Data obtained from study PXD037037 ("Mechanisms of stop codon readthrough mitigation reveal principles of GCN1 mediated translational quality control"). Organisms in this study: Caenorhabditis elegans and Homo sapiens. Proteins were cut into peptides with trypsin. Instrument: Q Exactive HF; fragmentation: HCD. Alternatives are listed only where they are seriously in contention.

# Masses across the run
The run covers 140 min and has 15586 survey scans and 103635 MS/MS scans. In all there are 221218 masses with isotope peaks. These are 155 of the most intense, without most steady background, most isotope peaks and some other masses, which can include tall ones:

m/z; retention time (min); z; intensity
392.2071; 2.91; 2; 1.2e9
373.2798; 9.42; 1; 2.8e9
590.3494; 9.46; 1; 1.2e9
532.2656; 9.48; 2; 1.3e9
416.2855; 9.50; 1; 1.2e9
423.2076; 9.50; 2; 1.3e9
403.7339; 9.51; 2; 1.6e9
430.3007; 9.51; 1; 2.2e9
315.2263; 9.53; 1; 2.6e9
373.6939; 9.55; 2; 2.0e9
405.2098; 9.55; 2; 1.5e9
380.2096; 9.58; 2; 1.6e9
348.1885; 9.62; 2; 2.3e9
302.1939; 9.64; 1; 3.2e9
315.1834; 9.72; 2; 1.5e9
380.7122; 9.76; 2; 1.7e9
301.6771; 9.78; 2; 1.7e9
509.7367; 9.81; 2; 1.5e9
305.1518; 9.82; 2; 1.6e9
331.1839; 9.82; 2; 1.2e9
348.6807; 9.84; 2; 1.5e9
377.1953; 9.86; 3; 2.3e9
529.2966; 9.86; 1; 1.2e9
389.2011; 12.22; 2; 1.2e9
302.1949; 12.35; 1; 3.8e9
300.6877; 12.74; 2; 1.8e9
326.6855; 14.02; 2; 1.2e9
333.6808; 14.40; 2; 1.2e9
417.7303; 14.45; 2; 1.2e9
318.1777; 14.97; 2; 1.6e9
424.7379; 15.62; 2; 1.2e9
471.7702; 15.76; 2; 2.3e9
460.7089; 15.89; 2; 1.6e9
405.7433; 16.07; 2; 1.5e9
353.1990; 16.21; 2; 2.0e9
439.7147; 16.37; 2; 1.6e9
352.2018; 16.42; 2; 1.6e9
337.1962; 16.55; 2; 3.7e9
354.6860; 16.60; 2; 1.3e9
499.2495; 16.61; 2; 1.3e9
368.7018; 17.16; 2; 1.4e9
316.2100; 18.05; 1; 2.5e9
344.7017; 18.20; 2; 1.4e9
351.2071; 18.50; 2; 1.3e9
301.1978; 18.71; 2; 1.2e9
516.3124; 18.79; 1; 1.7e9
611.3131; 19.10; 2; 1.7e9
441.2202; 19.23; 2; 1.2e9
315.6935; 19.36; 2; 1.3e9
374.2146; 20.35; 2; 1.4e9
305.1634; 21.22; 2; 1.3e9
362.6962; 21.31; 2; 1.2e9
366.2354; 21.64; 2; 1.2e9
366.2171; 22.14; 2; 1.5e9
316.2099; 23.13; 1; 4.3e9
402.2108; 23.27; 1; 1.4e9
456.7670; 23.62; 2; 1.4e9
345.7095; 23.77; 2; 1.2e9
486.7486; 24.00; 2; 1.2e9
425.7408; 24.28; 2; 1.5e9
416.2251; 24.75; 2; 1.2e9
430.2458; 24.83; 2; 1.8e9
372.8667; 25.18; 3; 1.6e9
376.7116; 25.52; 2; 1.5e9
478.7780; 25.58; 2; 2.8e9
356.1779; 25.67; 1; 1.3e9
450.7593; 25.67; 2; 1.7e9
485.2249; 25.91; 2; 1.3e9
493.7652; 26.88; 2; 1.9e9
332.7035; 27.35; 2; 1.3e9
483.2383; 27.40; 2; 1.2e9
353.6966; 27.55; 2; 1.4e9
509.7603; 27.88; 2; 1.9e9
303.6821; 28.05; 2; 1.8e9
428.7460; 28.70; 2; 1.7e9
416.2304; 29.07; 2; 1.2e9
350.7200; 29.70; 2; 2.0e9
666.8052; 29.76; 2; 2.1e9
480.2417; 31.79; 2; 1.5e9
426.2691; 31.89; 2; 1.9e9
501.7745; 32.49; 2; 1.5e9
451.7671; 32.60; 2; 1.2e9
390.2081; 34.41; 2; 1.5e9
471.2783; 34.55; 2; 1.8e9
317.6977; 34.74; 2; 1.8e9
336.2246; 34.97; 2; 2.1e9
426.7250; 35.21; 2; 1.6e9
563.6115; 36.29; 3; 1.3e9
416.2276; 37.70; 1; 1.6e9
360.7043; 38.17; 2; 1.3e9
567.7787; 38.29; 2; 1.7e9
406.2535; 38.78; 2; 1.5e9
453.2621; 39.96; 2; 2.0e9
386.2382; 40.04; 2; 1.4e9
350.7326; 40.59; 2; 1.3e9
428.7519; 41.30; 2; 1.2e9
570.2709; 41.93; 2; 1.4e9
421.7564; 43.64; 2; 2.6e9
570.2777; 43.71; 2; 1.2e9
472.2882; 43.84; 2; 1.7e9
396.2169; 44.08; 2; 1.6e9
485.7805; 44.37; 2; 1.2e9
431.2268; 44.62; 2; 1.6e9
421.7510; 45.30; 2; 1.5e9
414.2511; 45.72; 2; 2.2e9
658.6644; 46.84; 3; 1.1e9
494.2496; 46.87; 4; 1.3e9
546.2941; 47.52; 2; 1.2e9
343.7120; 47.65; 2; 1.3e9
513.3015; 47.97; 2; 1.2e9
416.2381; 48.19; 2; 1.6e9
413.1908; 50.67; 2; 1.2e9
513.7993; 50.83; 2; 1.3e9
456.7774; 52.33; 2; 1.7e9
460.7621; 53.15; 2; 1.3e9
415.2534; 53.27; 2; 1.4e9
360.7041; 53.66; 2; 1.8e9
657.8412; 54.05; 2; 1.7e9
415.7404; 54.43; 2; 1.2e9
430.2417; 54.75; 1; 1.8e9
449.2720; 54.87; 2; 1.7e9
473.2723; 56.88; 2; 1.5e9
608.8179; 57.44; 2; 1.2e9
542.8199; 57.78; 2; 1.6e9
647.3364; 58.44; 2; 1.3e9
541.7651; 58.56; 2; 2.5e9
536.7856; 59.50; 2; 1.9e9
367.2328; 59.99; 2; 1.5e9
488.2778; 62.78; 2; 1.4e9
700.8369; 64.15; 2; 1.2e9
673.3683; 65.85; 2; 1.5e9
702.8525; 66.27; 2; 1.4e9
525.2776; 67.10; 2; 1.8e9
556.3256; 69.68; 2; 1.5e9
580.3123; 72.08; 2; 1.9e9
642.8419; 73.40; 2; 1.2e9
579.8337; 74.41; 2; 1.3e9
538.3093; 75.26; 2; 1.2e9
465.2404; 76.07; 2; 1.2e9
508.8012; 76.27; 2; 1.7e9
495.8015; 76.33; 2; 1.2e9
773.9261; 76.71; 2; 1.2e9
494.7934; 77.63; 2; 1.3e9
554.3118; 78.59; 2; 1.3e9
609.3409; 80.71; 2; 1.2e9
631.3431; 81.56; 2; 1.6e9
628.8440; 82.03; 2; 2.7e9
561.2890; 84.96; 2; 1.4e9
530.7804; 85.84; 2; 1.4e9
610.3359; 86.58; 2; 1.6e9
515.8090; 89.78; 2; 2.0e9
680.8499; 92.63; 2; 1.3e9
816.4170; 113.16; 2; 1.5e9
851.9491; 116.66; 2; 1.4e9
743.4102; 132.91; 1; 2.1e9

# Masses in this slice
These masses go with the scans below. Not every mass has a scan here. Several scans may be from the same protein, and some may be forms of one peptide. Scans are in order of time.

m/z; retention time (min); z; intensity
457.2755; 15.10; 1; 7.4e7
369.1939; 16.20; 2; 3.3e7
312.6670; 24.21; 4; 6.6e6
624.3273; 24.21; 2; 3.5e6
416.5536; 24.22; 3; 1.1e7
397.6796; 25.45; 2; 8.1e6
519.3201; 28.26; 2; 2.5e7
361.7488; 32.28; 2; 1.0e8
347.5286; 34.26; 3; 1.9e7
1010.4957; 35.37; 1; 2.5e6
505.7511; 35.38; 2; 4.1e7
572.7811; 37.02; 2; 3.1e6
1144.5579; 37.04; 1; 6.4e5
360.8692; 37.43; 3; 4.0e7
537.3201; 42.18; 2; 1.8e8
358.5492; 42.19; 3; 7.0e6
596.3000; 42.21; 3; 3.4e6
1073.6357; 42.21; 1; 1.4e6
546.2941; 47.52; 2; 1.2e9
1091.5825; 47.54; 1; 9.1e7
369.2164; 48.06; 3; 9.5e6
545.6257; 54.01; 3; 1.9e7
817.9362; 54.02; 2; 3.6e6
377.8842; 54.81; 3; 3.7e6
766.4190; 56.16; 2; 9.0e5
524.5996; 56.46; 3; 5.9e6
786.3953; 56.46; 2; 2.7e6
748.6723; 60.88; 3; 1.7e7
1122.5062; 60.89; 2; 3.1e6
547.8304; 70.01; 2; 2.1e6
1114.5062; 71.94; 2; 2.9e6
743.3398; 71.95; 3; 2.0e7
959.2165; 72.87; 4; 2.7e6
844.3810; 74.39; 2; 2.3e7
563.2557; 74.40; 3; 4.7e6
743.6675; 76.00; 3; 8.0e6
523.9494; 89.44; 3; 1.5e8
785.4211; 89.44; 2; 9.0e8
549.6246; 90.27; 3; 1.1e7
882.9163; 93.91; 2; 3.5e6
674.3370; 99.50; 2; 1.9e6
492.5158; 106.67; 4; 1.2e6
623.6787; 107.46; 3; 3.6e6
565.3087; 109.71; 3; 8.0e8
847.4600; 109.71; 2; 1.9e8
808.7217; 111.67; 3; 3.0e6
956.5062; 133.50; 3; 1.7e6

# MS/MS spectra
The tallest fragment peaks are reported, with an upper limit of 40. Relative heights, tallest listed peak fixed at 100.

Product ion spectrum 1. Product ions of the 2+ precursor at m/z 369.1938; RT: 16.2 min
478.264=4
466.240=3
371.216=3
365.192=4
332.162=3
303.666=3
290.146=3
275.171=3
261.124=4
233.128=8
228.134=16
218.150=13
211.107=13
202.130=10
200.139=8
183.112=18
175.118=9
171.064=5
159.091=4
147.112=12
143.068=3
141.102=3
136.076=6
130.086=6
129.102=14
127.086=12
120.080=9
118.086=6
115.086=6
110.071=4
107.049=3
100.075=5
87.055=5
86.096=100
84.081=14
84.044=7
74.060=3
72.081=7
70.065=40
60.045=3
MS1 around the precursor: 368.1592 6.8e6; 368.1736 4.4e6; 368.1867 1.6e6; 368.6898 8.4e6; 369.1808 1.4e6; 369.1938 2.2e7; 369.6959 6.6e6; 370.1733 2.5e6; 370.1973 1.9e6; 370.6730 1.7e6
ID: LGGEYAK, probability 75% / another sequence or form, probability 25%
Source protein: NAD-dependent protein deacetylase sirtuin-1 (SIRT1, Q96EB6, Homo sapiens), if the peptide is right
Matched peaks: 86.096 [imm L/I], 228.134 [b(3)], 84.081 [imm K-NH3], 129.102 [y(1)-H2O], 218.150 [y(2)], 147.112 [y(1)], 200.139 [a(3)], 84.044 [imm E-H2O], 130.086 [y(1)-NH3], 136.076 [imm Y]

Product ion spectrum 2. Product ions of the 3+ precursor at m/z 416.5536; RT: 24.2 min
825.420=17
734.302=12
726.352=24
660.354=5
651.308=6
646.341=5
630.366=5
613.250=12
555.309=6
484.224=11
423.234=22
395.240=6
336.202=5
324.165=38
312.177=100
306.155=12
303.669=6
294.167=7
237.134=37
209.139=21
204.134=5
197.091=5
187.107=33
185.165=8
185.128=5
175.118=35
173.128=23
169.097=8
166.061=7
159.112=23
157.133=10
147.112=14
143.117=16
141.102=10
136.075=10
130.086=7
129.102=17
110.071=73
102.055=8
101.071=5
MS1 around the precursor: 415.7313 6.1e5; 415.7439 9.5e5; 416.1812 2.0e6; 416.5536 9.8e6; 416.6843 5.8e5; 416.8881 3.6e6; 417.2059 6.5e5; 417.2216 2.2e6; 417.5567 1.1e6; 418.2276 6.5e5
ID: VSVHVIEGDHR, probability 98%
Source protein: Fatty acid synthase (FASN, P49327, Homo sapiens)
Matched peaks: 312.177 [y(2)], 110.071 [imm H], 324.165 [internal SVH], 237.134 [internal VH], 175.118 [y(1)], 187.107 [b(2)], 726.352 [y(6)], 159.112 [a(2)], 423.234 [b(4)], 209.139 [internal VH-CO], 825.420 [y(7)], 306.155 [internal SVH-H2O], 484.224 [y(4)], 169.097 [b(2)-H2O], 102.055 [imm E], 294.167 [y(2)-H2O], 395.240 [a(4)], 336.202 [internal VHV]

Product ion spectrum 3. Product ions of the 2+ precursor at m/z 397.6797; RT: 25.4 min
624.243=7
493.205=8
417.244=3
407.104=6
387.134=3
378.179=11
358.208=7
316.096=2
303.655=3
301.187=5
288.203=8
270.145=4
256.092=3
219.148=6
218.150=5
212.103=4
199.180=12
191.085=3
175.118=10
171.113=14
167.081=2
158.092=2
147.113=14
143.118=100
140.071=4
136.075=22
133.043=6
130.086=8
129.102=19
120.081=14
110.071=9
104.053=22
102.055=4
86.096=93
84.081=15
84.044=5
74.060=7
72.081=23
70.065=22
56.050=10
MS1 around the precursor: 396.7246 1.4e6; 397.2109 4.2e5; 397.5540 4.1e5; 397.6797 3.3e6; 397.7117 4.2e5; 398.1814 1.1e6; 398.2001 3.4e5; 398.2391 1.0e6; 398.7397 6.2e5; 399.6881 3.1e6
ID: GLMDC(+57.02)AK, probability 99%
Source protein: Mitochondrial thiamine pyrophosphate carrier (SLC25A19, Q9HC21, Homo sapiens)
Matched peaks: 143.118 [a(2)], 86.096 [imm L/I], 104.053 [imm M], 129.102 [y(1)-H2O], 84.081 [imm K-NH3], 171.113 [b(2)], 147.113 [y(1)], 378.179 [y(3)], 493.205 [y(4)], 130.086 [y(1)-NH3], 624.243 [y(5)], 133.043 [imm C(cam)], 407.104 [internal MDC(+57.02)], 218.150 [y(2)]

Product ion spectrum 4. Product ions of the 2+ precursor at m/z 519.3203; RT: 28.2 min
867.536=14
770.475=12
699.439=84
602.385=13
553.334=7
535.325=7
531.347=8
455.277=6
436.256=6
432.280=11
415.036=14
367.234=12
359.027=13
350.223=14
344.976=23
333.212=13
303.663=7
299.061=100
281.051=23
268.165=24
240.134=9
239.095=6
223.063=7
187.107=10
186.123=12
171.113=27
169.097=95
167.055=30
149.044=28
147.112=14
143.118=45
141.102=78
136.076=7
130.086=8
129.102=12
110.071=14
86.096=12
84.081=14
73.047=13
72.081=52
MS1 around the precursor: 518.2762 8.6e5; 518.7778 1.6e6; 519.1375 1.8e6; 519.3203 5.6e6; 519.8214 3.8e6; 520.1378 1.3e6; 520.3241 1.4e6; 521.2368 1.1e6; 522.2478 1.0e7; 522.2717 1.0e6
ID: VAPAPAVVK(+58.01)K, probability 75% / another sequence or form, probability 25%
Source protein: Large ribosomal subunit protein eL8 (RPL7A, P62424, Homo sapiens), if the peptide is right
Matched peaks: 699.439 [y(6)], 72.081 [imm V], 143.118 [a(2)], 171.113 [b(2)], 268.165 [b(3)], 84.081 [imm K-NH3], 350.223 [y(6)++], 147.112 [y(1)], 867.536 [y(8)], 333.212 [y(2)], 602.385 [y(5)], 770.475 [y(7)], 129.102 [y(1)-H2O], 367.234 [internal PAVV], 432.280 [y(3)], 240.134 [internal APA], 531.347 [y(4)], 130.086 [y(1)-NH3], 535.325 [internal PAPAVV], 553.334 [internal PAVVK(+58.01)], 436.256 [b(5)]

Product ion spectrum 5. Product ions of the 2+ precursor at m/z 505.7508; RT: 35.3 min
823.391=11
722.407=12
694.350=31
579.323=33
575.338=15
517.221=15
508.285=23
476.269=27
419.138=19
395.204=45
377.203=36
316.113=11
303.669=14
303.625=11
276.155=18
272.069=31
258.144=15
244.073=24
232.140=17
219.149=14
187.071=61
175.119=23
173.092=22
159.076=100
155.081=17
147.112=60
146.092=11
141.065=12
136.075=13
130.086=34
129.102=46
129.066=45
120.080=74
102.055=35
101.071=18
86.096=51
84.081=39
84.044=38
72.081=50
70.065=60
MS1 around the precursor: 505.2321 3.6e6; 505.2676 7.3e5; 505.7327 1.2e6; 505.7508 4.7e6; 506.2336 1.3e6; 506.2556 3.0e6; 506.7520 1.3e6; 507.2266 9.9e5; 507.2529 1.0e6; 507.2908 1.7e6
ID: QC(+57.02)FVVTEK, probability 99%
Source protein: RNA-binding protein 28 (RBM28, Q9NW13, Homo sapiens)
Matched peaks: 120.080 [imm F], 147.112 [y(1)], 72.081 [imm V], 129.102 [y(1)-H2O], 84.081 [imm K-NH3], 84.044 [imm E-H2O], 377.203 [y(3)], 102.055 [imm E], 130.086 [y(1)-NH3], 272.069 [b(2)-NH3], 476.269 [y(4)], 419.138 [b(3)-NH3], 276.155 [y(2)], 101.071 [a(1)], 517.221 [b(4)-H2O], 258.144 [y(2)-H2O], 575.338 [y(5)], 722.407 [y(6)]
Further peaks fit a co-eluting peptide: DAEDAIYGR, 2+, precursor 505.23. Ions: 175.119 [y(1)], 187.071 [b(2)], 232.140 [y(2)], 316.113 [b(3)], 395.204 [y(3)], 508.285 [y(4)], 579.323 [y(5)], 694.350 [y(6)], 823.391 [y(7)]

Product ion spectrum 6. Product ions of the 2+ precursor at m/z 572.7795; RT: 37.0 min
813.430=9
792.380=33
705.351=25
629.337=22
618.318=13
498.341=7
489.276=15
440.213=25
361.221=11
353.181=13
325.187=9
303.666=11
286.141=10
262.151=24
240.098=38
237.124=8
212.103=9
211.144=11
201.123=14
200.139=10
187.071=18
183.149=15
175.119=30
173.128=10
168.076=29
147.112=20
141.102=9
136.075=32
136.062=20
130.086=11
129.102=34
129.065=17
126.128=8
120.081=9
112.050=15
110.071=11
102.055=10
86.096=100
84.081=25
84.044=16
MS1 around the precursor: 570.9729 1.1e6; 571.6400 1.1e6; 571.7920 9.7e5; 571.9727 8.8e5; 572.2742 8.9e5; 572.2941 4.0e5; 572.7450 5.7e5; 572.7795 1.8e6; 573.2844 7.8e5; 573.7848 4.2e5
ID: (-17.03)-QQLSSEQVSR, probability 99%
Source protein: RNA-binding protein 28 (RBM28, Q9NW13, Homo sapiens)
Matched peaks: 86.096 [imm L/I], 240.098 [b(2)], 792.380 [y(7)], 175.119 [y(1)], 440.213 [b(4)], 705.351 [y(6)], 262.151 [y(2)], 84.044 [a(1)], 489.276 [y(4)], 201.123 [internal LS], 353.181 [b(3)], 618.318 [y(5)], 361.221 [y(3)], 173.128 [internal LS-CO], 102.055 [imm E], 325.187 [a(3)], 212.103 [a(2)]

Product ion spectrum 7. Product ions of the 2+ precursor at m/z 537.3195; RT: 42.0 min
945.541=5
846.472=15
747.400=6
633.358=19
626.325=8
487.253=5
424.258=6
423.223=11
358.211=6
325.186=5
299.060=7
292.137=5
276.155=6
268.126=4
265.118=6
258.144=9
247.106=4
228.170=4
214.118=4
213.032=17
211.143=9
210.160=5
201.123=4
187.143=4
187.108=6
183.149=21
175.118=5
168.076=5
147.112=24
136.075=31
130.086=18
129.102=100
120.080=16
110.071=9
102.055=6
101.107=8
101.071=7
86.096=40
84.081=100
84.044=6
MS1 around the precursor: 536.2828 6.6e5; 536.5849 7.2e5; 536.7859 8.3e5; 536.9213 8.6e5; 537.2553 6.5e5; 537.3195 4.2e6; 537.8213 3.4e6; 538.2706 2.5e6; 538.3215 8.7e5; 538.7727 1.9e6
ID: KVVNPLFEK, probability 99%
Source protein: Large ribosomal subunit protein eL8 (RPL7A, P62424, Homo sapiens)
Matched peaks: 129.102 [y(1)-H2O], 84.081 [imm K-NH3], 86.096 [imm L/I], 147.112 [y(1)], 633.358 [y(5)], 130.086 [y(1)-NH3], 120.080 [imm F], 846.472 [y(7)], 423.223 [y(3)], 211.143 [b(2)-NH3], 258.144 [y(2)-H2O], 101.107 [a(1)], 102.055 [imm E], 747.400 [y(6)], 424.258 [b(4)-NH3], 276.155 [y(2)], 84.044 [imm E-H2O], 358.211 [internal PLF], 945.541 [y(8)], 325.186 [internal NPL], 210.160 [b(2)-H2O], 487.253 [internal PLFE], 228.170 [b(2)]

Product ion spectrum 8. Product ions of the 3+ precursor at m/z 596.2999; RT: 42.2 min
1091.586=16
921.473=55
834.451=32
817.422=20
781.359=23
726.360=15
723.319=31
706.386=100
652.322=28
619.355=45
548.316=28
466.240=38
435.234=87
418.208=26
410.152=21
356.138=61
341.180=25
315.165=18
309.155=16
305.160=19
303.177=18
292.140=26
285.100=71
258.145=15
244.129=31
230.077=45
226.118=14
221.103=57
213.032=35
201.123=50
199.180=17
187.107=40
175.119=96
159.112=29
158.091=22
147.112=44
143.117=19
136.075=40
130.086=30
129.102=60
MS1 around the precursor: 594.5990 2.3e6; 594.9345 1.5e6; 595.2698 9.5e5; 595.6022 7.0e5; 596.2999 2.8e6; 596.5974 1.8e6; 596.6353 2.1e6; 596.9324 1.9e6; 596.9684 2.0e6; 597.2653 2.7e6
ID: M(+15.99)HAPGK(+58.01)GLSQSALPYR, probability 70% / another sequence or form, probability 30%
Source protein: Small ribosomal subunit protein uS15 (RPS13, P62277, Homo sapiens), if the peptide is right
Matched peaks: 706.386 [y(6)], 175.119 [y(1)], 435.234 [y(3)], 285.100 [b(2)], 356.138 [b(3)], 221.103 [b(2)-CH4SO], 921.473 [y(8)], 201.123 [internal LS], 619.355 [y(5)], 136.075 [imm Y], 834.451 [y(7)], 244.129 [internal GK(+58.01)], 548.316 [y(4)], 292.140 [b(3)-CH4SO], 418.208 [y(3)-NH3], 341.180 [internal PGK(+58.01)], 158.091 [y(1)-NH3], 817.422 [y(7)-NH3], 1091.586 [y(10)], 258.145 [internal GLS], 226.118 [internal APG]

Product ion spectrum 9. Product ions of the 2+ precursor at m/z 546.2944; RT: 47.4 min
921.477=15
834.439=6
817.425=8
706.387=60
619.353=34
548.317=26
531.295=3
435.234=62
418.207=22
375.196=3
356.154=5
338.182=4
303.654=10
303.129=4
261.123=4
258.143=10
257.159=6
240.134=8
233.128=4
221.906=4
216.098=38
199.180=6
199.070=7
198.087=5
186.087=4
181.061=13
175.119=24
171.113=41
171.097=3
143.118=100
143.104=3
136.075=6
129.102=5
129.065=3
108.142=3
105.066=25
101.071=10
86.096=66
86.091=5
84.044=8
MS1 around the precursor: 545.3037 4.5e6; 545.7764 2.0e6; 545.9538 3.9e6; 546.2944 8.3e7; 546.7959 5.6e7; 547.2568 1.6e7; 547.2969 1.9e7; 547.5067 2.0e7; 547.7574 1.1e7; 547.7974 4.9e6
ID: GLSQSALPYR, probability 99%
Source protein: Small ribosomal subunit protein uS15 (RPS13, P62277, Homo sapiens)
Matched peaks: 143.118 [a(2)], 86.096 [imm L/I], 435.234 [y(3)], 706.387 [y(6)], 171.113 [b(2)], 216.098 [internal SQ], 619.353 [y(5)], 548.317 [y(4)], 175.119 [y(1)], 418.207 [y(3)-NH3], 921.477 [y(8)], 101.071 [imm Q], 258.143 [b(3)], 240.134 [b(3)-H2O], 84.044 [imm Q-NH3], 817.425 [y(7)-NH3], 834.439 [y(7)], 136.075 [imm Y], 198.087 [internal SQ-H2O], 303.129 [internal SQS], 261.123 [internal PY], 338.182 [y(2)], 233.128 [internal PY-CO], 531.295 [y(4)-NH3]

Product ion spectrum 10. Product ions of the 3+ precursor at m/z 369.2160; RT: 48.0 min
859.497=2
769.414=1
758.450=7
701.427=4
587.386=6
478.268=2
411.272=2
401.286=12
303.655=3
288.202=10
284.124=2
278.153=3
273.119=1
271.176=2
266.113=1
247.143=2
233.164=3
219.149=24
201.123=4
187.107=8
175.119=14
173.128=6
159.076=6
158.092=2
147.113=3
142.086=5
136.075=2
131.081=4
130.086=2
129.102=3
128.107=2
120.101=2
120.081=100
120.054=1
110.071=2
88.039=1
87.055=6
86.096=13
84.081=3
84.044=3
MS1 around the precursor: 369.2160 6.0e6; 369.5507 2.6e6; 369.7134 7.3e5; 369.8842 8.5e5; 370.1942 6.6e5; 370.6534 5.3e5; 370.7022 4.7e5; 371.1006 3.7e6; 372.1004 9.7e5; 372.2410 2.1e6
ID: FVTGNK(+58.01)ILR, probability 75% / another sequence or form, probability 25%
Source protein: Small ribosomal subunit protein uS15 (RPS13, P62277, Homo sapiens), if the peptide is right
Matched peaks: 120.081 [imm F], 219.149 [a(2)], 175.119 [y(1)], 86.096 [imm L/I], 401.286 [y(3)], 288.202 [y(2)], 758.450 [y(6)], 173.128 [internal VT-CO], 159.076 [internal TG], 587.386 [y(4)], 87.055 [imm N], 131.081 [internal TG-CO], 701.427 [y(5)], 201.123 [internal VT], 859.497 [y(7)], 247.143 [b(2)], 158.092 [y(1)-NH3], 271.176 [y(2)-NH3], 273.119 [internal TGN]

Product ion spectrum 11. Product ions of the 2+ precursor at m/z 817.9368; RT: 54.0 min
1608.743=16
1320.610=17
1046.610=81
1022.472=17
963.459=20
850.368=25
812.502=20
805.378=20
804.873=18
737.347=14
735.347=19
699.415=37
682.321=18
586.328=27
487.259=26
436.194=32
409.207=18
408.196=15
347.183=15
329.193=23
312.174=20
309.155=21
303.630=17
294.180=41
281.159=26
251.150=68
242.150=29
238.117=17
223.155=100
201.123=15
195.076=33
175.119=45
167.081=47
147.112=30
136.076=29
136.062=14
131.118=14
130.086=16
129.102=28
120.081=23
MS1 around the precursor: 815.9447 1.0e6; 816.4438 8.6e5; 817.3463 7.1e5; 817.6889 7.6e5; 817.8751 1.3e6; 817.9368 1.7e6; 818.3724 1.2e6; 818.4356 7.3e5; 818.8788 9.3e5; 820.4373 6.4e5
ID: LQM(+15.99)EAPHIIVGTPGR, probability 99%
Source protein: Eukaryotic initiation factor 4A-I (EIF4A1, P60842, Homo sapiens)
Matched peaks: 1046.610 [y(10)], 175.119 [y(1)], 699.415 [y(7)], 242.150 [b(2)], 586.328 [y(6)], 487.259 [y(5)], 329.193 [y(3)], 812.502 [y(8)]

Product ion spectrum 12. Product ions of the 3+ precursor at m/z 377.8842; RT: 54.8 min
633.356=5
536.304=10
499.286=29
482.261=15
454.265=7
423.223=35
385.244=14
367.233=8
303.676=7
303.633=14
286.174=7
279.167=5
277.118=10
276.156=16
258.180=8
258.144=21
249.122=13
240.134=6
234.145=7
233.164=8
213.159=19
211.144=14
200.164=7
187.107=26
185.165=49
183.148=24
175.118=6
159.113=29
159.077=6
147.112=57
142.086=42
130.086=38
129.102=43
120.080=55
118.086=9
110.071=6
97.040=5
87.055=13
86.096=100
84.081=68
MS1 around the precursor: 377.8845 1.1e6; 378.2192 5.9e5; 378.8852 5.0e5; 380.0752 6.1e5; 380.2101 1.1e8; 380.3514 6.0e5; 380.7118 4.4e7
Relative to scan 7, the neutral mass is about 58.01 Da heavier. The peaks in common include that scan's y(1), y(2), y(3) and y(5). Shifted by that mass: scan 7's b(2) to 286.174.
ID: K(+58.01)VVNPLFEK, probability 75% / another sequence or form, probability 25%
Source protein: Large ribosomal subunit protein eL8 (RPL7A, P62424, Homo sapiens), if the peptide is right
Matched peaks: 86.096 [imm L/I], 84.081 [imm K-NH3], 147.112 [y(1)], 120.080 [imm F], 129.102 [y(1)-H2O], 130.086 [y(1)-NH3], 423.223 [y(3)], 499.286 [b(4)], 159.113 [a(1)], 183.148 [internal PL-CO], 258.144 [y(2)-H2O], 276.156 [y(2)], 482.261 [b(4)-NH3], 385.244 [b(3)], 211.144 [internal PL], 87.055 [imm N], 249.122 [internal FE-CO], 277.118 [internal FE], 536.304 [y(4)], 258.180 [a(2)], 367.233 [b(3)-H2O], 286.174 [b(2)], 633.356 [y(5)]

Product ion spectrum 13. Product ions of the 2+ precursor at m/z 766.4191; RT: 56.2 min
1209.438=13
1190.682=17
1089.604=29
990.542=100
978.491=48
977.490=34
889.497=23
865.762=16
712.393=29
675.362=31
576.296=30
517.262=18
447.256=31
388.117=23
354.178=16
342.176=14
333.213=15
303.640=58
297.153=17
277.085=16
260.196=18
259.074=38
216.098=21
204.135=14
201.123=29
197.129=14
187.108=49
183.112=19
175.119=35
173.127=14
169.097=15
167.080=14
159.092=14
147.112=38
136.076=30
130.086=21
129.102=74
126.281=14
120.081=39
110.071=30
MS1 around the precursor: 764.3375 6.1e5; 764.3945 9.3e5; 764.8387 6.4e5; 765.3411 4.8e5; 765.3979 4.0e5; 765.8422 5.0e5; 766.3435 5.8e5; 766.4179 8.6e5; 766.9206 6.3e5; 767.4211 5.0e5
ID: AGVNTVTTLVENK(+58.01)K, probability 75% / another sequence or form, probability 25%
Source protein: Large ribosomal subunit protein eL8 (RPL7A, P62424, Homo sapiens), if the peptide is right
Matched peaks: 990.542 [y(8)], 129.102 [y(1)-H2O], 147.112 [y(1)], 447.256 [y(3)], 675.362 [y(5)], 576.296 [y(4)], 1089.604 [y(9)], 889.497 [y(7)], 130.086 [y(1)-NH3], 333.213 [y(2)], 342.176 [b(4)]

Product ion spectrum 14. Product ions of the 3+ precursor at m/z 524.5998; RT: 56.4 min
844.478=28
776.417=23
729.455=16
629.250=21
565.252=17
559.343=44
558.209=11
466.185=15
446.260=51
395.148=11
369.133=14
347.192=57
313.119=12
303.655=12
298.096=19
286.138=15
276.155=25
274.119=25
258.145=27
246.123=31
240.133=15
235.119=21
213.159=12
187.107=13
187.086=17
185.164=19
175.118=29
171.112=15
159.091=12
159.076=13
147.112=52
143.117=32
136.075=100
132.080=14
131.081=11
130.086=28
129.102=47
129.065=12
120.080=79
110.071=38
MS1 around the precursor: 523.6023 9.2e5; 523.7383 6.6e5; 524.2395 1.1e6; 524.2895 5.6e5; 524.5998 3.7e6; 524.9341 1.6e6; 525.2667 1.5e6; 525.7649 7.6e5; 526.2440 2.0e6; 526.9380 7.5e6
ID: YPHC(+57.02)AVN(+0.98)GLLVAEK, probability 99%
Source protein: ER membrane protein complex subunit 8 (EMC8, O43402, Homo sapiens)
Matched peaks: 136.075 [imm Y], 347.192 [y(3)], 147.112 [y(1)], 446.260 [y(4)], 129.102 [y(1)-H2O], 559.343 [y(5)], 110.071 [imm H], 143.117 [internal AV-CO], 844.478 [y(8)], 130.086 [y(1)-NH3], 258.145 [y(2)-H2O], 276.155 [y(2)], 235.119 [internal PH], 629.250 [b(5)], 185.164 [internal LV-CO], 298.096 [internal HC(+57.02)], 565.252 [internal PHC(+57.02)AV], 729.455 [y(7)], 171.112 [internal AV], 466.185 [internal PHC(+57.02)A], 286.138 [internal AVN(+0.98)], 369.133 [internal HC(+57.02)A], 213.159 [internal LV], 395.148 [internal PHC(+57.02)], 558.209 [b(4)]

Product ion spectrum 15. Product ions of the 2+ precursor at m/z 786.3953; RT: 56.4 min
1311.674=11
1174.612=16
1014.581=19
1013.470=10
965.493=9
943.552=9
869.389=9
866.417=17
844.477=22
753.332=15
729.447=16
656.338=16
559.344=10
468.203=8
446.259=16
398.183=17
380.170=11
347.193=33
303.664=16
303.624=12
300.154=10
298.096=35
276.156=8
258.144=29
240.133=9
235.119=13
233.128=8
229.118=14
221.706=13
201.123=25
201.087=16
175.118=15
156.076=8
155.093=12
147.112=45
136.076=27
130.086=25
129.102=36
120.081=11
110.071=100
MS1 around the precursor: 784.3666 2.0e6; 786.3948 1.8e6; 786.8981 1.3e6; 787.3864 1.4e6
The same neutral mass as scan 14, in a different charge state and at about the same time. Shared peaks include that scan's y(1), y(2), y(3), y(4), y(5), y(7) and y(8).
ID: YPHC(+57.02)AVN(+0.98)GLLVAEK, probability 99%
Source protein: ER membrane protein complex subunit 8 (EMC8, O43402, Homo sapiens)
Matched peaks: 110.071 [imm H], 147.112 [y(1)], 129.102 [y(1)-H2O], 298.096 [internal HC(+57.02)], 347.193 [y(3)], 258.144 [y(2)-H2O], 136.076 [imm Y], 130.086 [y(1)-NH3], 844.477 [y(8)], 1014.581 [y(10)], 398.183 [b(3)], 446.259 [y(4)], 1174.612 [y(11)], 201.087 [internal AE], 729.447 [y(7)], 656.338 [y(12)++], 235.119 [internal PH], 380.170 [b(3)-H2O], 1311.674 [y(12)], 559.344 [y(5)], 300.154 [internal VAE], 943.552 [y(9)], 276.156 [y(2)], 468.203 [internal HC(+57.02)AV], 233.128 [a(2)]

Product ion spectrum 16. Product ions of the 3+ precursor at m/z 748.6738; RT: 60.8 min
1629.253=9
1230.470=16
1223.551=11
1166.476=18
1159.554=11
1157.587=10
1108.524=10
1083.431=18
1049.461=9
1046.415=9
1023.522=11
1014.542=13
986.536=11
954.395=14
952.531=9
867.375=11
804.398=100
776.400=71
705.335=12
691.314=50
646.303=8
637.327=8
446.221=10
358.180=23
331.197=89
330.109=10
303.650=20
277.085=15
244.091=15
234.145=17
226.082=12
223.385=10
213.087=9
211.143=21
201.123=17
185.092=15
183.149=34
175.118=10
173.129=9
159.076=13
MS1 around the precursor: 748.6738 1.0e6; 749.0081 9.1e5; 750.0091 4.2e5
ID: YREANGLPIM(+15.99)ESNC(+57.02)FDPSK, probability 99%
Source protein: NADH dehydrogenase [ubiquinone] 1 beta subcomplex subunit 11, mitochondrial (NDUFB11, Q9NX14, Homo sapiens)
Matched peaks: 804.398 [b(7)], 331.197 [y(3)], 776.400 [a(7)], 691.314 [b(6)], 183.149 [internal LP-CO], 358.180 [internal PIM(+15.99)], 211.143 [internal LP], 1083.431 [y(9)], 1166.476 [y(10)-CH4SO], 234.145 [y(2)], 1230.470 [y(10)], 277.085 [internal M(+15.99)E], 185.092 [internal PS], 954.395 [y(8)], 1014.542 [b(9)], 986.536 [a(9)], 867.375 [y(7)], 446.221 [y(4)], 1049.461 [b(18)++], 213.087 [internal DP]

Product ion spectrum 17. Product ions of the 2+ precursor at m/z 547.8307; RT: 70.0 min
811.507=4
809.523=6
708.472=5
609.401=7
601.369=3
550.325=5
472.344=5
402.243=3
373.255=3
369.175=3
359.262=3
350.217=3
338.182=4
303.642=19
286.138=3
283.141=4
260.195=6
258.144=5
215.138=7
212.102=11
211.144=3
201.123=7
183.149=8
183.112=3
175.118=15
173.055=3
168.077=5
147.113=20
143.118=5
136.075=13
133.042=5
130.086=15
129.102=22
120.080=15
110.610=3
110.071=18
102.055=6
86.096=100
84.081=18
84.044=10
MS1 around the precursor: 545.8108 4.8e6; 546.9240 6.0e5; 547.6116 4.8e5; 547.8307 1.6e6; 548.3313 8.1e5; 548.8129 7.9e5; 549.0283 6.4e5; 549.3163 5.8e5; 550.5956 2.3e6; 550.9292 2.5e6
ID: DGLTVHLVIK, probability 99%
Source protein: Ubiquilin-2 (UBQLN2, Q9UHD9, Homo sapiens) (or a close relative)
Matched peaks: 86.096 [imm L/I], 129.102 [y(1)-H2O], 147.113 [y(1)], 110.071 [imm H], 84.081 [imm K-NH3], 130.086 [y(1)-NH3], 201.123 [internal TV], 215.138 [internal LT], 609.401 [y(5)], 260.195 [y(2)], 809.523 [y(7)], 472.344 [y(4)], 258.144 [a(3)], 708.472 [y(6)], 338.182 [internal TVH], 173.055 [b(2)], 350.217 [internal VHL], 369.175 [b(4)-H2O], 359.262 [y(3)], 183.112 [internal TV-H2O], 286.138 [b(3)]

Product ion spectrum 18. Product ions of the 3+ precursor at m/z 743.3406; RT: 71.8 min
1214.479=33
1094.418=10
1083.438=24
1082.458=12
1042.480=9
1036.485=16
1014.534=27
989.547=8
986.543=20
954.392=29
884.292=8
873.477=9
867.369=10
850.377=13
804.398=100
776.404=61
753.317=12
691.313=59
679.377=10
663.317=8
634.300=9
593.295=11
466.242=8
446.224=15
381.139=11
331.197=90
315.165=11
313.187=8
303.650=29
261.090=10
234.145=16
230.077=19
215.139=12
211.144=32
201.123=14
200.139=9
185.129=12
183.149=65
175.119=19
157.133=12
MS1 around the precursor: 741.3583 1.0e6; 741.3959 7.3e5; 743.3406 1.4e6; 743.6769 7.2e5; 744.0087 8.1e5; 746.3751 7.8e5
Against scan 16, this peptide measures about 16.00 Da lighter. Recurring here: that scan's b(7), b(9), y(2), y(3), y(4), y(7), y(8) and y(9). Shifted by that mass: that scan's y(10) to 1214.479.
ID: YREANGLPIMESNC(+57.02)FDPSK, probability 99%
Source protein: NADH dehydrogenase [ubiquinone] 1 beta subcomplex subunit 11, mitochondrial (NDUFB11, Q9NX14, Homo sapiens)
Matched peaks: 804.398 [b(7)], 331.197 [y(3)], 183.149 [internal LP-CO], 776.404 [a(7)], 691.313 [b(6)], 1214.479 [y(10)], 211.144 [internal LP], 954.392 [y(8)], 1014.534 [b(9)], 1083.438 [y(9)], 986.543 [a(9)], 234.145 [y(2)], 446.224 [y(4)], 753.317 [y(6)], 593.295 [y(5)], 867.369 [y(7)], 261.090 [internal ME], 634.300 [b(5)], 663.317 [a(6)], 313.187 [y(3)-H2O]

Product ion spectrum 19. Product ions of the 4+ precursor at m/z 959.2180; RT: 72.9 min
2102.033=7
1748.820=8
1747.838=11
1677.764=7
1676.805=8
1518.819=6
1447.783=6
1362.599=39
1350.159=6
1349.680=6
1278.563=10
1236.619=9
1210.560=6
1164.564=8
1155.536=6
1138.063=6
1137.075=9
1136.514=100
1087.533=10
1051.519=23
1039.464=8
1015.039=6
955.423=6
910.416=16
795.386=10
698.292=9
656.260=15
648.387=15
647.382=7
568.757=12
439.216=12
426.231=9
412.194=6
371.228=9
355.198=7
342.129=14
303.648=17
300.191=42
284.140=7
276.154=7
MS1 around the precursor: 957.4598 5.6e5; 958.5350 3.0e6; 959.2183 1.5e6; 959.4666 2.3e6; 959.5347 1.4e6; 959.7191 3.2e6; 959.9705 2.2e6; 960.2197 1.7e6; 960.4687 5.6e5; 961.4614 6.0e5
ID: TVVAPSAVAGK(+57.02)RPPEPTTPWQEDPEPEDENLYEK, probability 30% / another sequence or form, probability 70%
Source protein: NADH dehydrogenase [ubiquinone] 1 beta subcomplex subunit 11, mitochondrial (NDUFB11, Q9NX14, Homo sapiens), if the peptide is right
Matched peaks: 1136.514 [y(9)], 300.191 [b(3)], 1362.599 [y(11)], 910.416 [y(7)], 342.129 [internal EDP], 439.216 [y(3)], 568.757 [y(9)++], 795.386 [y(6)], 426.231 [internal PSAVA], 371.228 [b(4)], 1236.619 [b(23)++], 1039.464 [y(8)], 284.140 [internal PW], 276.154 [y(2)], 355.198 [internal VAPS], 1349.680 [b(25)++], 412.194 [internal PWQ]

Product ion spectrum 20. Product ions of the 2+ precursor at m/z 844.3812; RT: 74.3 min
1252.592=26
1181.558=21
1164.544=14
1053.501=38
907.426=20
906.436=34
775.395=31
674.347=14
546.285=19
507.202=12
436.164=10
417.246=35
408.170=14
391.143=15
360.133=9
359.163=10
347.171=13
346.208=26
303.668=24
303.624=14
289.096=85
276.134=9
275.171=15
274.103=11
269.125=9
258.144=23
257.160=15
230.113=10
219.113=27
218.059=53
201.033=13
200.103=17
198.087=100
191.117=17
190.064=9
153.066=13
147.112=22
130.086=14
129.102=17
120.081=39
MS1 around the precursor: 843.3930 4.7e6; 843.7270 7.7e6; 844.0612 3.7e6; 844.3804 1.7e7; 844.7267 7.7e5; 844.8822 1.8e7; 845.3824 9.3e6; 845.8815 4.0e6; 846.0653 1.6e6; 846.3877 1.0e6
ID: GC(+57.02)AFAQFMTQEAAQK, probability 99%
Source protein: RNA-binding protein 28 (RBM28, Q9NW13, Homo sapiens)
Matched peaks: 289.096 [b(3)], 218.059 [b(2)], 120.081 [imm F], 1053.501 [y(9)], 417.246 [y(4)], 906.436 [y(8)], 775.395 [y(7)], 219.113 [internal AF], 346.208 [y(3)], 1252.592 [y(11)], 258.144 [y(2)-NH3], 147.112 [y(1)], 1181.558 [y(10)], 546.285 [y(5)], 129.102 [y(1)-H2O], 200.103 [internal AQ], 191.117 [internal AF-CO], 275.171 [y(2)], 257.160 [y(2)-H2O], 130.086 [y(1)-NH3], 674.347 [y(6)], 408.170 [a(4)], 1164.544 [y(10)-NH3], 347.171 [internal FAQ], 507.202 [b(5)], 230.113 [internal TQ], 436.164 [b(4)], 190.064 [a(2)], 276.134 [internal QF]

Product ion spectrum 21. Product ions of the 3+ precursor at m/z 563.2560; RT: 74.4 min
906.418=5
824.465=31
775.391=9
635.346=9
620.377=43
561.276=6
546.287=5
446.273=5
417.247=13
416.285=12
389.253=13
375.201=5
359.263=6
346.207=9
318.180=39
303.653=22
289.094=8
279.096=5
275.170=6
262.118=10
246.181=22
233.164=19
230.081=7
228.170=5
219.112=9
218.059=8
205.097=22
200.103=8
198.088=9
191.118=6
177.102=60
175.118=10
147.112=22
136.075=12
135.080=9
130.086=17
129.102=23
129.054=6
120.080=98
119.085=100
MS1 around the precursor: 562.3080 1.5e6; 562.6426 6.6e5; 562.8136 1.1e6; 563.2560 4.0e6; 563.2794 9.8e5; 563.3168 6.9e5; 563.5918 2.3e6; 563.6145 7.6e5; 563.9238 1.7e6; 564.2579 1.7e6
Same neutral mass as scan 20, at another charge and at about the same time. Shared peaks include that scan's b(2), b(3), y(1), y(2), y(3), y(4), y(5) and y(7).
ID: GC(+57.02)AFAQFMTQEAAQK, probability 99%
Source protein: RNA-binding protein 28 (RBM28, Q9NW13, Homo sapiens)
Matched peaks: 120.080 [imm F], 129.102 [y(1)-H2O], 147.112 [y(1)], 130.086 [y(1)-NH3], 417.247 [y(4)], 775.391 [y(7)], 346.207 [y(3)], 218.059 [b(2)], 289.094 [b(3)], 275.170 [y(2)], 546.287 [y(5)]

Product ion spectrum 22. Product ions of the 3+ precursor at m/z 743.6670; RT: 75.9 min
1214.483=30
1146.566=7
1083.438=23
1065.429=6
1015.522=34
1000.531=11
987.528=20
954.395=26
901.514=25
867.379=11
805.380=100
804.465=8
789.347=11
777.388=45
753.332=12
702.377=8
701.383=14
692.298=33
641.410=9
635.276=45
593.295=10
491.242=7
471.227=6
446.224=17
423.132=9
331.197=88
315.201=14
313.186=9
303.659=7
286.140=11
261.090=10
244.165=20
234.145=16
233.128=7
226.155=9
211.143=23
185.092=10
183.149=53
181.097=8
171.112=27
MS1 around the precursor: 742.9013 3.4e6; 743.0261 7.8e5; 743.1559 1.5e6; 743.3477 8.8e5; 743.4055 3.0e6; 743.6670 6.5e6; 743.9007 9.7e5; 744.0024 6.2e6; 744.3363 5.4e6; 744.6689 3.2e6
Relative to scan 18, this peptide measures about 0.98 Da heavier. The peaks in common include that scan's y(3), y(4), y(5), y(6), y(7), y(8), y(9) and y(10). Moved by the same mass: scan 18's b(5) to 635.276, b(6) to 692.298, b(7) to 805.380, b(9) to 1015.522.
ID: YREAN(+0.98)GLPIMESNC(+57.02)FDPSK, probability 95%
Source protein: NADH dehydrogenase [ubiquinone] 1 beta subcomplex subunit 11, mitochondrial (NDUFB11, Q9NX14, Homo sapiens)
Matched peaks: 805.380 [b(7)], 331.197 [y(3)], 183.149 [internal LP-CO], 635.276 [b(5)], 777.388 [a(7)], 1015.522 [b(9)], 692.298 [b(6)], 1214.483 [y(10)], 171.112 [internal GL], 954.395 [y(8)], 211.143 [internal LP], 1083.438 [y(9)], 987.528 [a(9)], 446.224 [y(4)], 234.145 [y(2)], 753.332 [y(6)], 286.140 [internal N(+0.98)GL], 789.347 [y(14)-NH3++], 867.379 [y(7)], 261.090 [internal ME], 593.295 [y(5)], 185.092 [internal PS], 423.132 [internal C(+57.02)FD], 313.186 [y(3)-H2O], 1146.566 [b(10)], 471.227 [internal PIME], 1065.429 [y(9)-H2O]

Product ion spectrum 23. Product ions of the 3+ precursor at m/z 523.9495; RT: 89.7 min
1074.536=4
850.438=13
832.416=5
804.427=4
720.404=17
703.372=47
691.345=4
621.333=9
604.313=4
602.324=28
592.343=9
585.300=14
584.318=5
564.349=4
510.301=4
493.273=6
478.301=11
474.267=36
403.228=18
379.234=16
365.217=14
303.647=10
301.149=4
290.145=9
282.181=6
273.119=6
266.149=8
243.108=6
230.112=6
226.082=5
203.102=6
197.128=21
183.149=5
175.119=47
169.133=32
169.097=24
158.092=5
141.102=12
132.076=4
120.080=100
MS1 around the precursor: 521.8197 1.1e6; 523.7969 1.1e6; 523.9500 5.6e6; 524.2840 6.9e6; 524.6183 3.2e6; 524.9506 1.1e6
ID: VPPAINQFTQALDR, probability 99%
Source protein: Large ribosomal subunit protein eL8 (RPL7A, P62424, Homo sapiens)
Matched peaks: 120.080 [imm F], 175.119 [y(1)], 703.372 [y(6)], 474.267 [y(4)], 169.133 [a(2)], 602.324 [y(5)], 169.097 [internal PA], 197.128 [b(2)], 403.228 [y(3)], 720.404 [b(7)], 379.234 [internal PPAI], 365.217 [b(4)], 585.300 [y(5)-NH3], 850.438 [y(7)], 141.102 [internal PA-CO], 478.301 [b(5)], 621.333 [internal PPAINQ], 290.145 [y(2)], 592.343 [b(6)], 266.149 [internal PPA], 273.119 [y(2)-NH3], 282.181 [internal PAI], 493.273 [internal PPAIN], 230.112 [internal TQ], 243.108 [internal NQ], 158.092 [y(1)-NH3], 584.318 [y(5)-H2O], 1074.536 [y(9)-H2O], 301.149 [internal TQA], 564.349 [a(6)]

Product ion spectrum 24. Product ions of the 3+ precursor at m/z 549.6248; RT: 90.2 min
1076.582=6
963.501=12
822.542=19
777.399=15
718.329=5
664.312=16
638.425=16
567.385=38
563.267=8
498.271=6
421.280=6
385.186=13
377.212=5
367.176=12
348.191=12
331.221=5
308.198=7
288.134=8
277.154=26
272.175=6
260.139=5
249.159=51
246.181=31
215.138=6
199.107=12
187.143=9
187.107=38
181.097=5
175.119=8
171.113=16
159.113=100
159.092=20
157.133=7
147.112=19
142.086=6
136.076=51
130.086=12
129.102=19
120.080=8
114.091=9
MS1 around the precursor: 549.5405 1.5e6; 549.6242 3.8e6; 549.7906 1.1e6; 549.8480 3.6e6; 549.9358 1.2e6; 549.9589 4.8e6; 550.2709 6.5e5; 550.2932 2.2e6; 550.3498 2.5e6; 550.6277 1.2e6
ID: SVPTWLK(+58.01)LTSDDVK, probability 75% / another sequence or form, probability 25%
Source protein: Small ribosomal subunit protein uS15 (RPS13, P62277, Homo sapiens), if the peptide is right
Matched peaks: 159.113 [a(2)], 187.107 [b(2)], 246.181 [y(2)], 159.092 [imm W], 147.112 [y(1)], 129.102 [y(1)-H2O], 664.312 [y(6)], 171.113 [internal PT-CO], 777.399 [y(7)], 385.186 [internal PTW], 367.176 [internal PTW-H2O], 199.107 [internal PT], 130.086 [y(1)-NH3], 963.501 [y(8)], 187.143 [internal LT-CO], 288.134 [internal TW], 563.267 [y(5)], 215.138 [internal LT], 1076.582 [y(9)], 498.271 [internal PTWL], 260.139 [internal TW-CO], 181.097 [internal PT-H2O]

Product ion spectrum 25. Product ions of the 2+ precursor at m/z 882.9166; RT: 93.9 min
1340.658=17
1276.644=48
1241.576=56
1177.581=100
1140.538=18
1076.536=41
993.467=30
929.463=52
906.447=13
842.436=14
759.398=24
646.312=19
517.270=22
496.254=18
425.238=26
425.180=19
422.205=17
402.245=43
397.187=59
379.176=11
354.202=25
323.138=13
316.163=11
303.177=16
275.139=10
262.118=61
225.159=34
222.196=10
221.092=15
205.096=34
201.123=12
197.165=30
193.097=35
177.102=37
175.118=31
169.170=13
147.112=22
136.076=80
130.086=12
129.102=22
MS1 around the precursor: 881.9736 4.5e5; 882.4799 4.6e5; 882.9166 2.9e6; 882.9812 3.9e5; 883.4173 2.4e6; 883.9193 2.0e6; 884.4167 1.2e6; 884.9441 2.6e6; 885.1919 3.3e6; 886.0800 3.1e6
ID: GFGYVTFSM(+15.99)LEDVQR, probability 99%
Source protein: RNA-binding protein 28 (RBM28, Q9NW13, Homo sapiens)
Matched peaks: 1177.581 [y(10)-CH4SO], 136.076 [imm Y], 262.118 [b(3)], 397.187 [a(4)], 1241.576 [y(10)], 929.463 [y(8)-CH4SO], 1276.644 [y(11)-CH4SO], 402.245 [y(3)], 1076.536 [y(9)-CH4SO], 177.102 [a(2)], 193.097 [internal GY-CO], 205.096 [b(2)], 175.118 [y(1)], 993.467 [y(8)], 759.398 [y(6)], 517.270 [y(4)], 425.180 [b(4)], 646.312 [y(5)], 1140.538 [y(9)], 1340.658 [y(11)], 303.177 [y(2)], 221.092 [internal GY], 842.436 [y(7)-CH4SO], 201.123 [internal VT]

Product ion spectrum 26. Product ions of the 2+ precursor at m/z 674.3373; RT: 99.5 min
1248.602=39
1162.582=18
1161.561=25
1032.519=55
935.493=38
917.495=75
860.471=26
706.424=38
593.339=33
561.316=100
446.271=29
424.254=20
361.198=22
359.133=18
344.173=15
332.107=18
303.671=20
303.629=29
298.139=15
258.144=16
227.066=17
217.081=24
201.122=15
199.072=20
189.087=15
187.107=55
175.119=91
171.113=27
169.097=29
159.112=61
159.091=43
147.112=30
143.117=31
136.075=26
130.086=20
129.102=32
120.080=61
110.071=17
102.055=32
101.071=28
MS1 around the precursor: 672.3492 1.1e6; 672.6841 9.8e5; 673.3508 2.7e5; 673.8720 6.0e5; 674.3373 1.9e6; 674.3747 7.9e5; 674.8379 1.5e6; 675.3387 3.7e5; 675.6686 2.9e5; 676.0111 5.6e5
ID: VSEDGWISLWR, probability 99%
Source protein: Mitochondrial glutathione transporter SLC25A40 (SLC25A40, Q8TBP6, Homo sapiens)
Matched peaks: 561.316 [y(4)], 175.119 [y(1)], 917.495 [y(7)], 159.112 [a(2)], 187.107 [b(2)], 1032.519 [y(8)], 159.091 [imm W], 1248.602 [y(10)], 102.055 [imm E], 169.097 [b(2)-H2O], 860.471 [y(6)], 1161.561 [y(9)], 217.081 [internal SE], 361.198 [y(2)], 199.072 [internal SE-H2O], 332.107 [internal SED], 359.133 [internal DGW], 344.173 [y(2)-NH3], 189.087 [internal SE-CO], 201.122 [internal IS], 298.139 [b(3)-H2O]
Further peaks fit a co-eluting peptide: LGLQNDLFSLAR, 2+, precursor 673.87. Ions: 171.113 [b(2)], 446.271 [y(4)], 593.339 [y(5)], 706.424 [y(6)], 935.493 [y(8)]

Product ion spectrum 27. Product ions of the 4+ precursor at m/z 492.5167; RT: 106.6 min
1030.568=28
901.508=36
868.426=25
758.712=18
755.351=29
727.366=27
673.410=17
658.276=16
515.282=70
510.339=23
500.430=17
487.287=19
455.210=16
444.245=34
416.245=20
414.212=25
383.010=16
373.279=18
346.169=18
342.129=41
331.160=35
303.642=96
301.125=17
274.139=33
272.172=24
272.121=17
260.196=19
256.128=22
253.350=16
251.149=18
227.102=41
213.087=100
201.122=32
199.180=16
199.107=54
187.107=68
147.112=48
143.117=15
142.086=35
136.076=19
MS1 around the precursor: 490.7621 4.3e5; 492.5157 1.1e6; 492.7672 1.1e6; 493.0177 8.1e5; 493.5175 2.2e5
ID: SK(+58.01)GLAPDLPEDLYHLIK, probability 75% / another sequence or form, probability 25%
Source protein: Small ribosomal subunit protein uS15 (RPS13, P62277, Homo sapiens), if the peptide is right
Matched peaks: 515.282 [b(5)], 147.112 [y(1)], 342.129 [internal PED], 901.508 [y(7)], 331.160 [b(3)], 444.245 [b(4)], 274.139 [b(2)], 727.366 [b(7)], 414.212 [internal LYH], 510.339 [y(4)], 256.128 [b(2)-H2O], 260.196 [y(2)], 136.076 [imm Y], 487.287 [a(5)], 373.279 [y(3)], 673.410 [y(5)], 455.210 [internal DLPE]

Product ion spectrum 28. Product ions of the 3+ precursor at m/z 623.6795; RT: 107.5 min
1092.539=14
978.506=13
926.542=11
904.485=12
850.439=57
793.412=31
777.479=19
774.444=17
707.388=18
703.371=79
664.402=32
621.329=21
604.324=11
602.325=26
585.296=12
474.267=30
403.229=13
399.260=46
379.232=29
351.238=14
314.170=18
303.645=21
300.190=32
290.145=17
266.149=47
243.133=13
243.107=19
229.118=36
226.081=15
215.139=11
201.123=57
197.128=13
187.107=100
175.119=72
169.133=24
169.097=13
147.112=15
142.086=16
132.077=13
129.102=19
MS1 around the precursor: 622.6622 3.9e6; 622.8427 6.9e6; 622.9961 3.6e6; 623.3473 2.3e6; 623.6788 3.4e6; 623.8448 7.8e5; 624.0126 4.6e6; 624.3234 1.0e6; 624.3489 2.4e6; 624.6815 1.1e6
Compared with scan 23, the neutral mass is about 299.19 Da heavier. Shared peaks include that scan's y(1), y(2), y(3), y(4), y(5), y(6) and y(7). Shifted by that mass: that scan's b(4) to 664.402 (b(6) here), b(5) to 777.479 (b(7) here).
ID: LK(+58.01)VPPAINQFTQALDR, probability 75% / another sequence or form, probability 25%
Source protein: Large ribosomal subunit protein eL8 (RPL7A, P62424, Homo sapiens), if the peptide is right
Matched peaks: 703.371 [y(6)], 175.119 [y(1)], 850.439 [y(7)], 201.123 [internal LD-CO], 266.149 [internal PPA], 399.260 [b(3)], 229.118 [internal LD], 664.402 [b(6)], 300.190 [b(2)], 474.267 [y(4)], 379.232 [internal PPAI], 602.325 [y(5)], 169.133 [internal VP-CO], 621.329 [internal PPAINQ], 243.107 [internal NQ], 777.479 [b(7)], 290.145 [y(2)], 142.086 [b(2)-NH3++], 1092.539 [y(9)], 403.229 [y(3)], 169.097 [internal PA], 978.506 [y(8)], 197.128 [internal VP], 585.296 [y(5)-NH3]

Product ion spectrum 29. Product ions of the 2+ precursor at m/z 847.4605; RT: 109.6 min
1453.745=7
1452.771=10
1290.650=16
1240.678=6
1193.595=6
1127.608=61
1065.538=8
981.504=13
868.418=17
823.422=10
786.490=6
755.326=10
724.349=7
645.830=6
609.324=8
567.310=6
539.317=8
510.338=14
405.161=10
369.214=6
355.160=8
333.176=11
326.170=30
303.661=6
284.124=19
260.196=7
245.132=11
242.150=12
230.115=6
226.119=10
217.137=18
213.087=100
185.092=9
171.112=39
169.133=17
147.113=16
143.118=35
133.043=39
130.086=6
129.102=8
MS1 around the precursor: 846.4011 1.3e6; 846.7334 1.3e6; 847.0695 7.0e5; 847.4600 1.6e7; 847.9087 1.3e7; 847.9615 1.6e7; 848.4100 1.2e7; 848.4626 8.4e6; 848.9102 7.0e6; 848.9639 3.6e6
ID: GLAPDLPEDLYHLIK, probability 99%
Source protein: Small ribosomal subunit protein uS15 (RPS13, P62277, Homo sapiens)
Matched peaks: 1127.608 [y(9)], 171.112 [b(2)], 143.118 [a(2)], 326.170 [internal PDL], 284.124 [internal APD], 147.113 [y(1)], 510.338 [y(4)], 242.150 [b(3)], 1452.771 [y(12)], 129.102 [y(1)-H2O], 539.317 [a(6)], 260.196 [y(2)], 786.490 [y(6)], 130.086 [y(1)-NH3], 567.310 [b(6)]
Further peaks fit a co-eluting peptide: LMC(+57.02)PQEIVDYIADK, 2+, precursor 847.91. Ions: 245.132 [b(2)], 333.176 [y(3)], 405.161 [b(3)], 609.324 [y(5)], 724.349 [y(6)], 823.422 [y(7)], 1065.538 [y(9)], 1193.595 [y(10)], 1290.650 [y(11)]

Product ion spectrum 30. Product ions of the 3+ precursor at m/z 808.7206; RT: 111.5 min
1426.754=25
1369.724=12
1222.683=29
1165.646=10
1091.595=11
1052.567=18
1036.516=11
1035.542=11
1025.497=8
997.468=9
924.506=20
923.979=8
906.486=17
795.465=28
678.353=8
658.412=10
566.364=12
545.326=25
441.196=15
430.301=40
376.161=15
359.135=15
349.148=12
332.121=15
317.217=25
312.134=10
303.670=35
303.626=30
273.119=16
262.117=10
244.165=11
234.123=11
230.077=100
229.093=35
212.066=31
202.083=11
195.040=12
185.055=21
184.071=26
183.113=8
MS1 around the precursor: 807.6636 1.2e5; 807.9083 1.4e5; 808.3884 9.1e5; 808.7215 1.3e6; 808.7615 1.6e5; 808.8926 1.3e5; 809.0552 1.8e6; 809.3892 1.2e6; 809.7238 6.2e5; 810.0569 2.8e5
ID: NNFSDTGNFGFGIQEHIDLGIK with an M+1 precursor, probability 90%
Source protein: Large ribosomal subunit protein uL5 (RPL11, P62913, Homo sapiens)
Matched peaks: 430.301 [y(4)], 229.093 [b(2)], 212.066 [b(2)-NH3], 1222.683 [y(11)], 795.465 [y(7)], 1426.754 [y(13)], 317.217 [y(3)], 545.326 [y(5)], 924.506 [y(8)], 1052.567 [y(9)], 906.486 [y(8)-H2O], 273.119 [internal TGN], 376.161 [b(3)], 359.135 [b(3)-NH3], 1369.724 [y(12)], 349.148 [internal NFS], 1035.542 [y(9)-NH3], 234.123 [internal NF-CO], 658.412 [y(6)], 262.117 [internal NF], 1165.646 [y(10)]

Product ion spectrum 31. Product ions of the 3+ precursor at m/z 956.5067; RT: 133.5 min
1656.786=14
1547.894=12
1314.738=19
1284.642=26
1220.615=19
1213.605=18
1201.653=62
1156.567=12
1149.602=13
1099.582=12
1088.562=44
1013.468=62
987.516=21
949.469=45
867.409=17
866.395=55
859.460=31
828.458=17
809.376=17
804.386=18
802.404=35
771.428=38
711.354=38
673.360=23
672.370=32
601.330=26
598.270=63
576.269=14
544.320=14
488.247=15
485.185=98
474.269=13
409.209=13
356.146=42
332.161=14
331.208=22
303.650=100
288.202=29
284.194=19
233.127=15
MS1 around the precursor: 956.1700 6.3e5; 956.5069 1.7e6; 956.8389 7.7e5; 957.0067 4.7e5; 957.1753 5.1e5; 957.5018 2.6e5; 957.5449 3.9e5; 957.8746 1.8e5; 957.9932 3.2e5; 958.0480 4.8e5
ID: ALVPYAGVLAVGVGDTVASIFGSTM(+15.99)GEIR with an M+1 precursor, probability 90%
Source protein: Dolichol kinase (DOLK, Q9UPQ8, Homo sapiens)
Matched peaks: 1013.468 [y(9)], 866.395 [y(8)], 949.469 [y(9)-CH4SO], 771.428 [b(8)], 802.404 [y(8)-CH4SO], 672.370 [b(7)], 288.202 [y(2)], 601.330 [internal PYAGVL], 1284.642 [y(12)], 284.194 [b(3)], 1213.605 [y(11)], 809.376 [y(7)], 488.247 [internal PYAGV], 1656.786 [y(16)], 332.161 [internal PYA], 544.320 [b(5)], 474.269 [y(4)]

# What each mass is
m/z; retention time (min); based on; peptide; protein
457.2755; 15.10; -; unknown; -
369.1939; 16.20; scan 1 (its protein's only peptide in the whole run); LGGEYAK (uncertain); SIRT1, if the peptide is right (rests on one peptide)
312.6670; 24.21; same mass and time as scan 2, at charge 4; VSVHVIEGDHR; FASN
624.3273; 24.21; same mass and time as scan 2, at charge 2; VSVHVIEGDHR; FASN
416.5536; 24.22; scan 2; VSVHVIEGDHR; FASN
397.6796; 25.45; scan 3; GLMDC(+57.02)AK; SLC25A19
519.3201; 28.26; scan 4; VAPAPAVVK(+58.01)K (uncertain); RPL7A, if the peptide is right
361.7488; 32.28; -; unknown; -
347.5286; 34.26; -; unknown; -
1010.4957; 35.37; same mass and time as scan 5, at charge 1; QC(+57.02)FVVTEK; RBM28
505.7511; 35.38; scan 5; QC(+57.02)FVVTEK; RBM28
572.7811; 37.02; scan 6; (-17.03)-QQLSSEQVSR; RBM28
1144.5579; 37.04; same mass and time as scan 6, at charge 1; (-17.03)-QQLSSEQVSR; RBM28
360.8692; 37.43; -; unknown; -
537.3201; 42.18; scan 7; KVVNPLFEK; RPL7A
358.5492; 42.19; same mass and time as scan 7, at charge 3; KVVNPLFEK; RPL7A
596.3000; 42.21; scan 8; M(+15.99)HAPGK(+58.01)GLSQSALPYR (uncertain); RPS13, if the peptide is right
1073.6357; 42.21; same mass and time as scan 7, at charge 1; KVVNPLFEK; RPL7A
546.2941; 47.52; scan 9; GLSQSALPYR; RPS13
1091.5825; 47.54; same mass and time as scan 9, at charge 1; GLSQSALPYR; RPS13
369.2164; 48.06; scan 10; FVTGNK(+58.01)ILR (uncertain); RPS13, if the peptide is right
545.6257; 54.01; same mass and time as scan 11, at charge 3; LQM(+15.99)EAPHIIVGTPGR; EIF4A1
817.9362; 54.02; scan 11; LQM(+15.99)EAPHIIVGTPGR; EIF4A1
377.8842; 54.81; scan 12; K(+58.01)VVNPLFEK (uncertain); RPL7A, if the peptide is right
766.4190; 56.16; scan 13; AGVNTVTTLVENK(+58.01)K (uncertain); RPL7A, if the peptide is right
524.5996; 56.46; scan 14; YPHC(+57.02)AVN(+0.98)GLLVAEK; EMC8
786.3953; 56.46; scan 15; YPHC(+57.02)AVN(+0.98)GLLVAEK; EMC8
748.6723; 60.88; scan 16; YREANGLPIM(+15.99)ESNC(+57.02)FDPSK; NDUFB11
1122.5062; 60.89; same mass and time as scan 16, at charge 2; YREANGLPIM(+15.99)ESNC(+57.02)FDPSK; NDUFB11
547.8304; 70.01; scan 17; DGLTVHLVIK; UBQLN2 (or a close relative)
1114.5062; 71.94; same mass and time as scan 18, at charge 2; YREANGLPIMESNC(+57.02)FDPSK; NDUFB11
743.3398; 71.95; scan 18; YREANGLPIMESNC(+57.02)FDPSK; NDUFB11
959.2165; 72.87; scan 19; TVVAPSAVAGK(+57.02)RPPEPTTPWQEDPEPEDENLYEK (only a guess); NDUFB11, if the peptide is right
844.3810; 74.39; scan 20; GC(+57.02)AFAQFMTQEAAQK; RBM28
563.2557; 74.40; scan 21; GC(+57.02)AFAQFMTQEAAQK; RBM28
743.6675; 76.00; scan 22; YREAN(+0.98)GLPIMESNC(+57.02)FDPSK; NDUFB11
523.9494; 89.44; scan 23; VPPAINQFTQALDR; RPL7A
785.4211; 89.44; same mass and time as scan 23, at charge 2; VPPAINQFTQALDR; RPL7A
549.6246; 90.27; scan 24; SVPTWLK(+58.01)LTSDDVK (uncertain); RPS13, if the peptide is right
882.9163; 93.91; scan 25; GFGYVTFSM(+15.99)LEDVQR; RBM28
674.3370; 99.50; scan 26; VSEDGWISLWR; SLC25A40
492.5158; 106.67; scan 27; SK(+58.01)GLAPDLPEDLYHLIK (uncertain); RPS13, if the peptide is right
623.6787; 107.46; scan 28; LK(+58.01)VPPAINQFTQALDR (uncertain); RPL7A, if the peptide is right
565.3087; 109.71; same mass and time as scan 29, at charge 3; GLAPDLPEDLYHLIK; RPS13
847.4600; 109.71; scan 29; GLAPDLPEDLYHLIK; RPS13
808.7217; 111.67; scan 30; NNFSDTGNFGFGIQEHIDLGIK with an M+1 precursor; RPL11
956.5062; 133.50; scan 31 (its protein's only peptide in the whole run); ALVPYAGVLAVGVGDTVASIFGSTM(+15.99)GEIR with an M+1 precursor; DOLK (rests on one peptide)

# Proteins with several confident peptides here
- Scans 5, 6, 20, 21 and 25: 4 peptides of RNA-binding protein 28 (RBM28, Q9NW13, Homo sapiens). These scans cover residues 32-39, 46-60, 377-391 and 709-718 of its 759 residues.
- Scans 7 and 23: 2 peptides of Large ribosomal subunit protein eL8 (RPL7A, P62424, Homo sapiens). These scans cover residues 26-34 and 76-89 of its 266 residues. Scans 4, 12, 13 and 28 may belong here too.
- Scans 9 and 29: 2 peptides of Small ribosomal subunit protein uS15 (RPS13, P62277, Homo sapiens). These scans cover residues 10-19 and 79-93 of its 151 residues. Scans 8, 10, 24 and 27 may belong here too.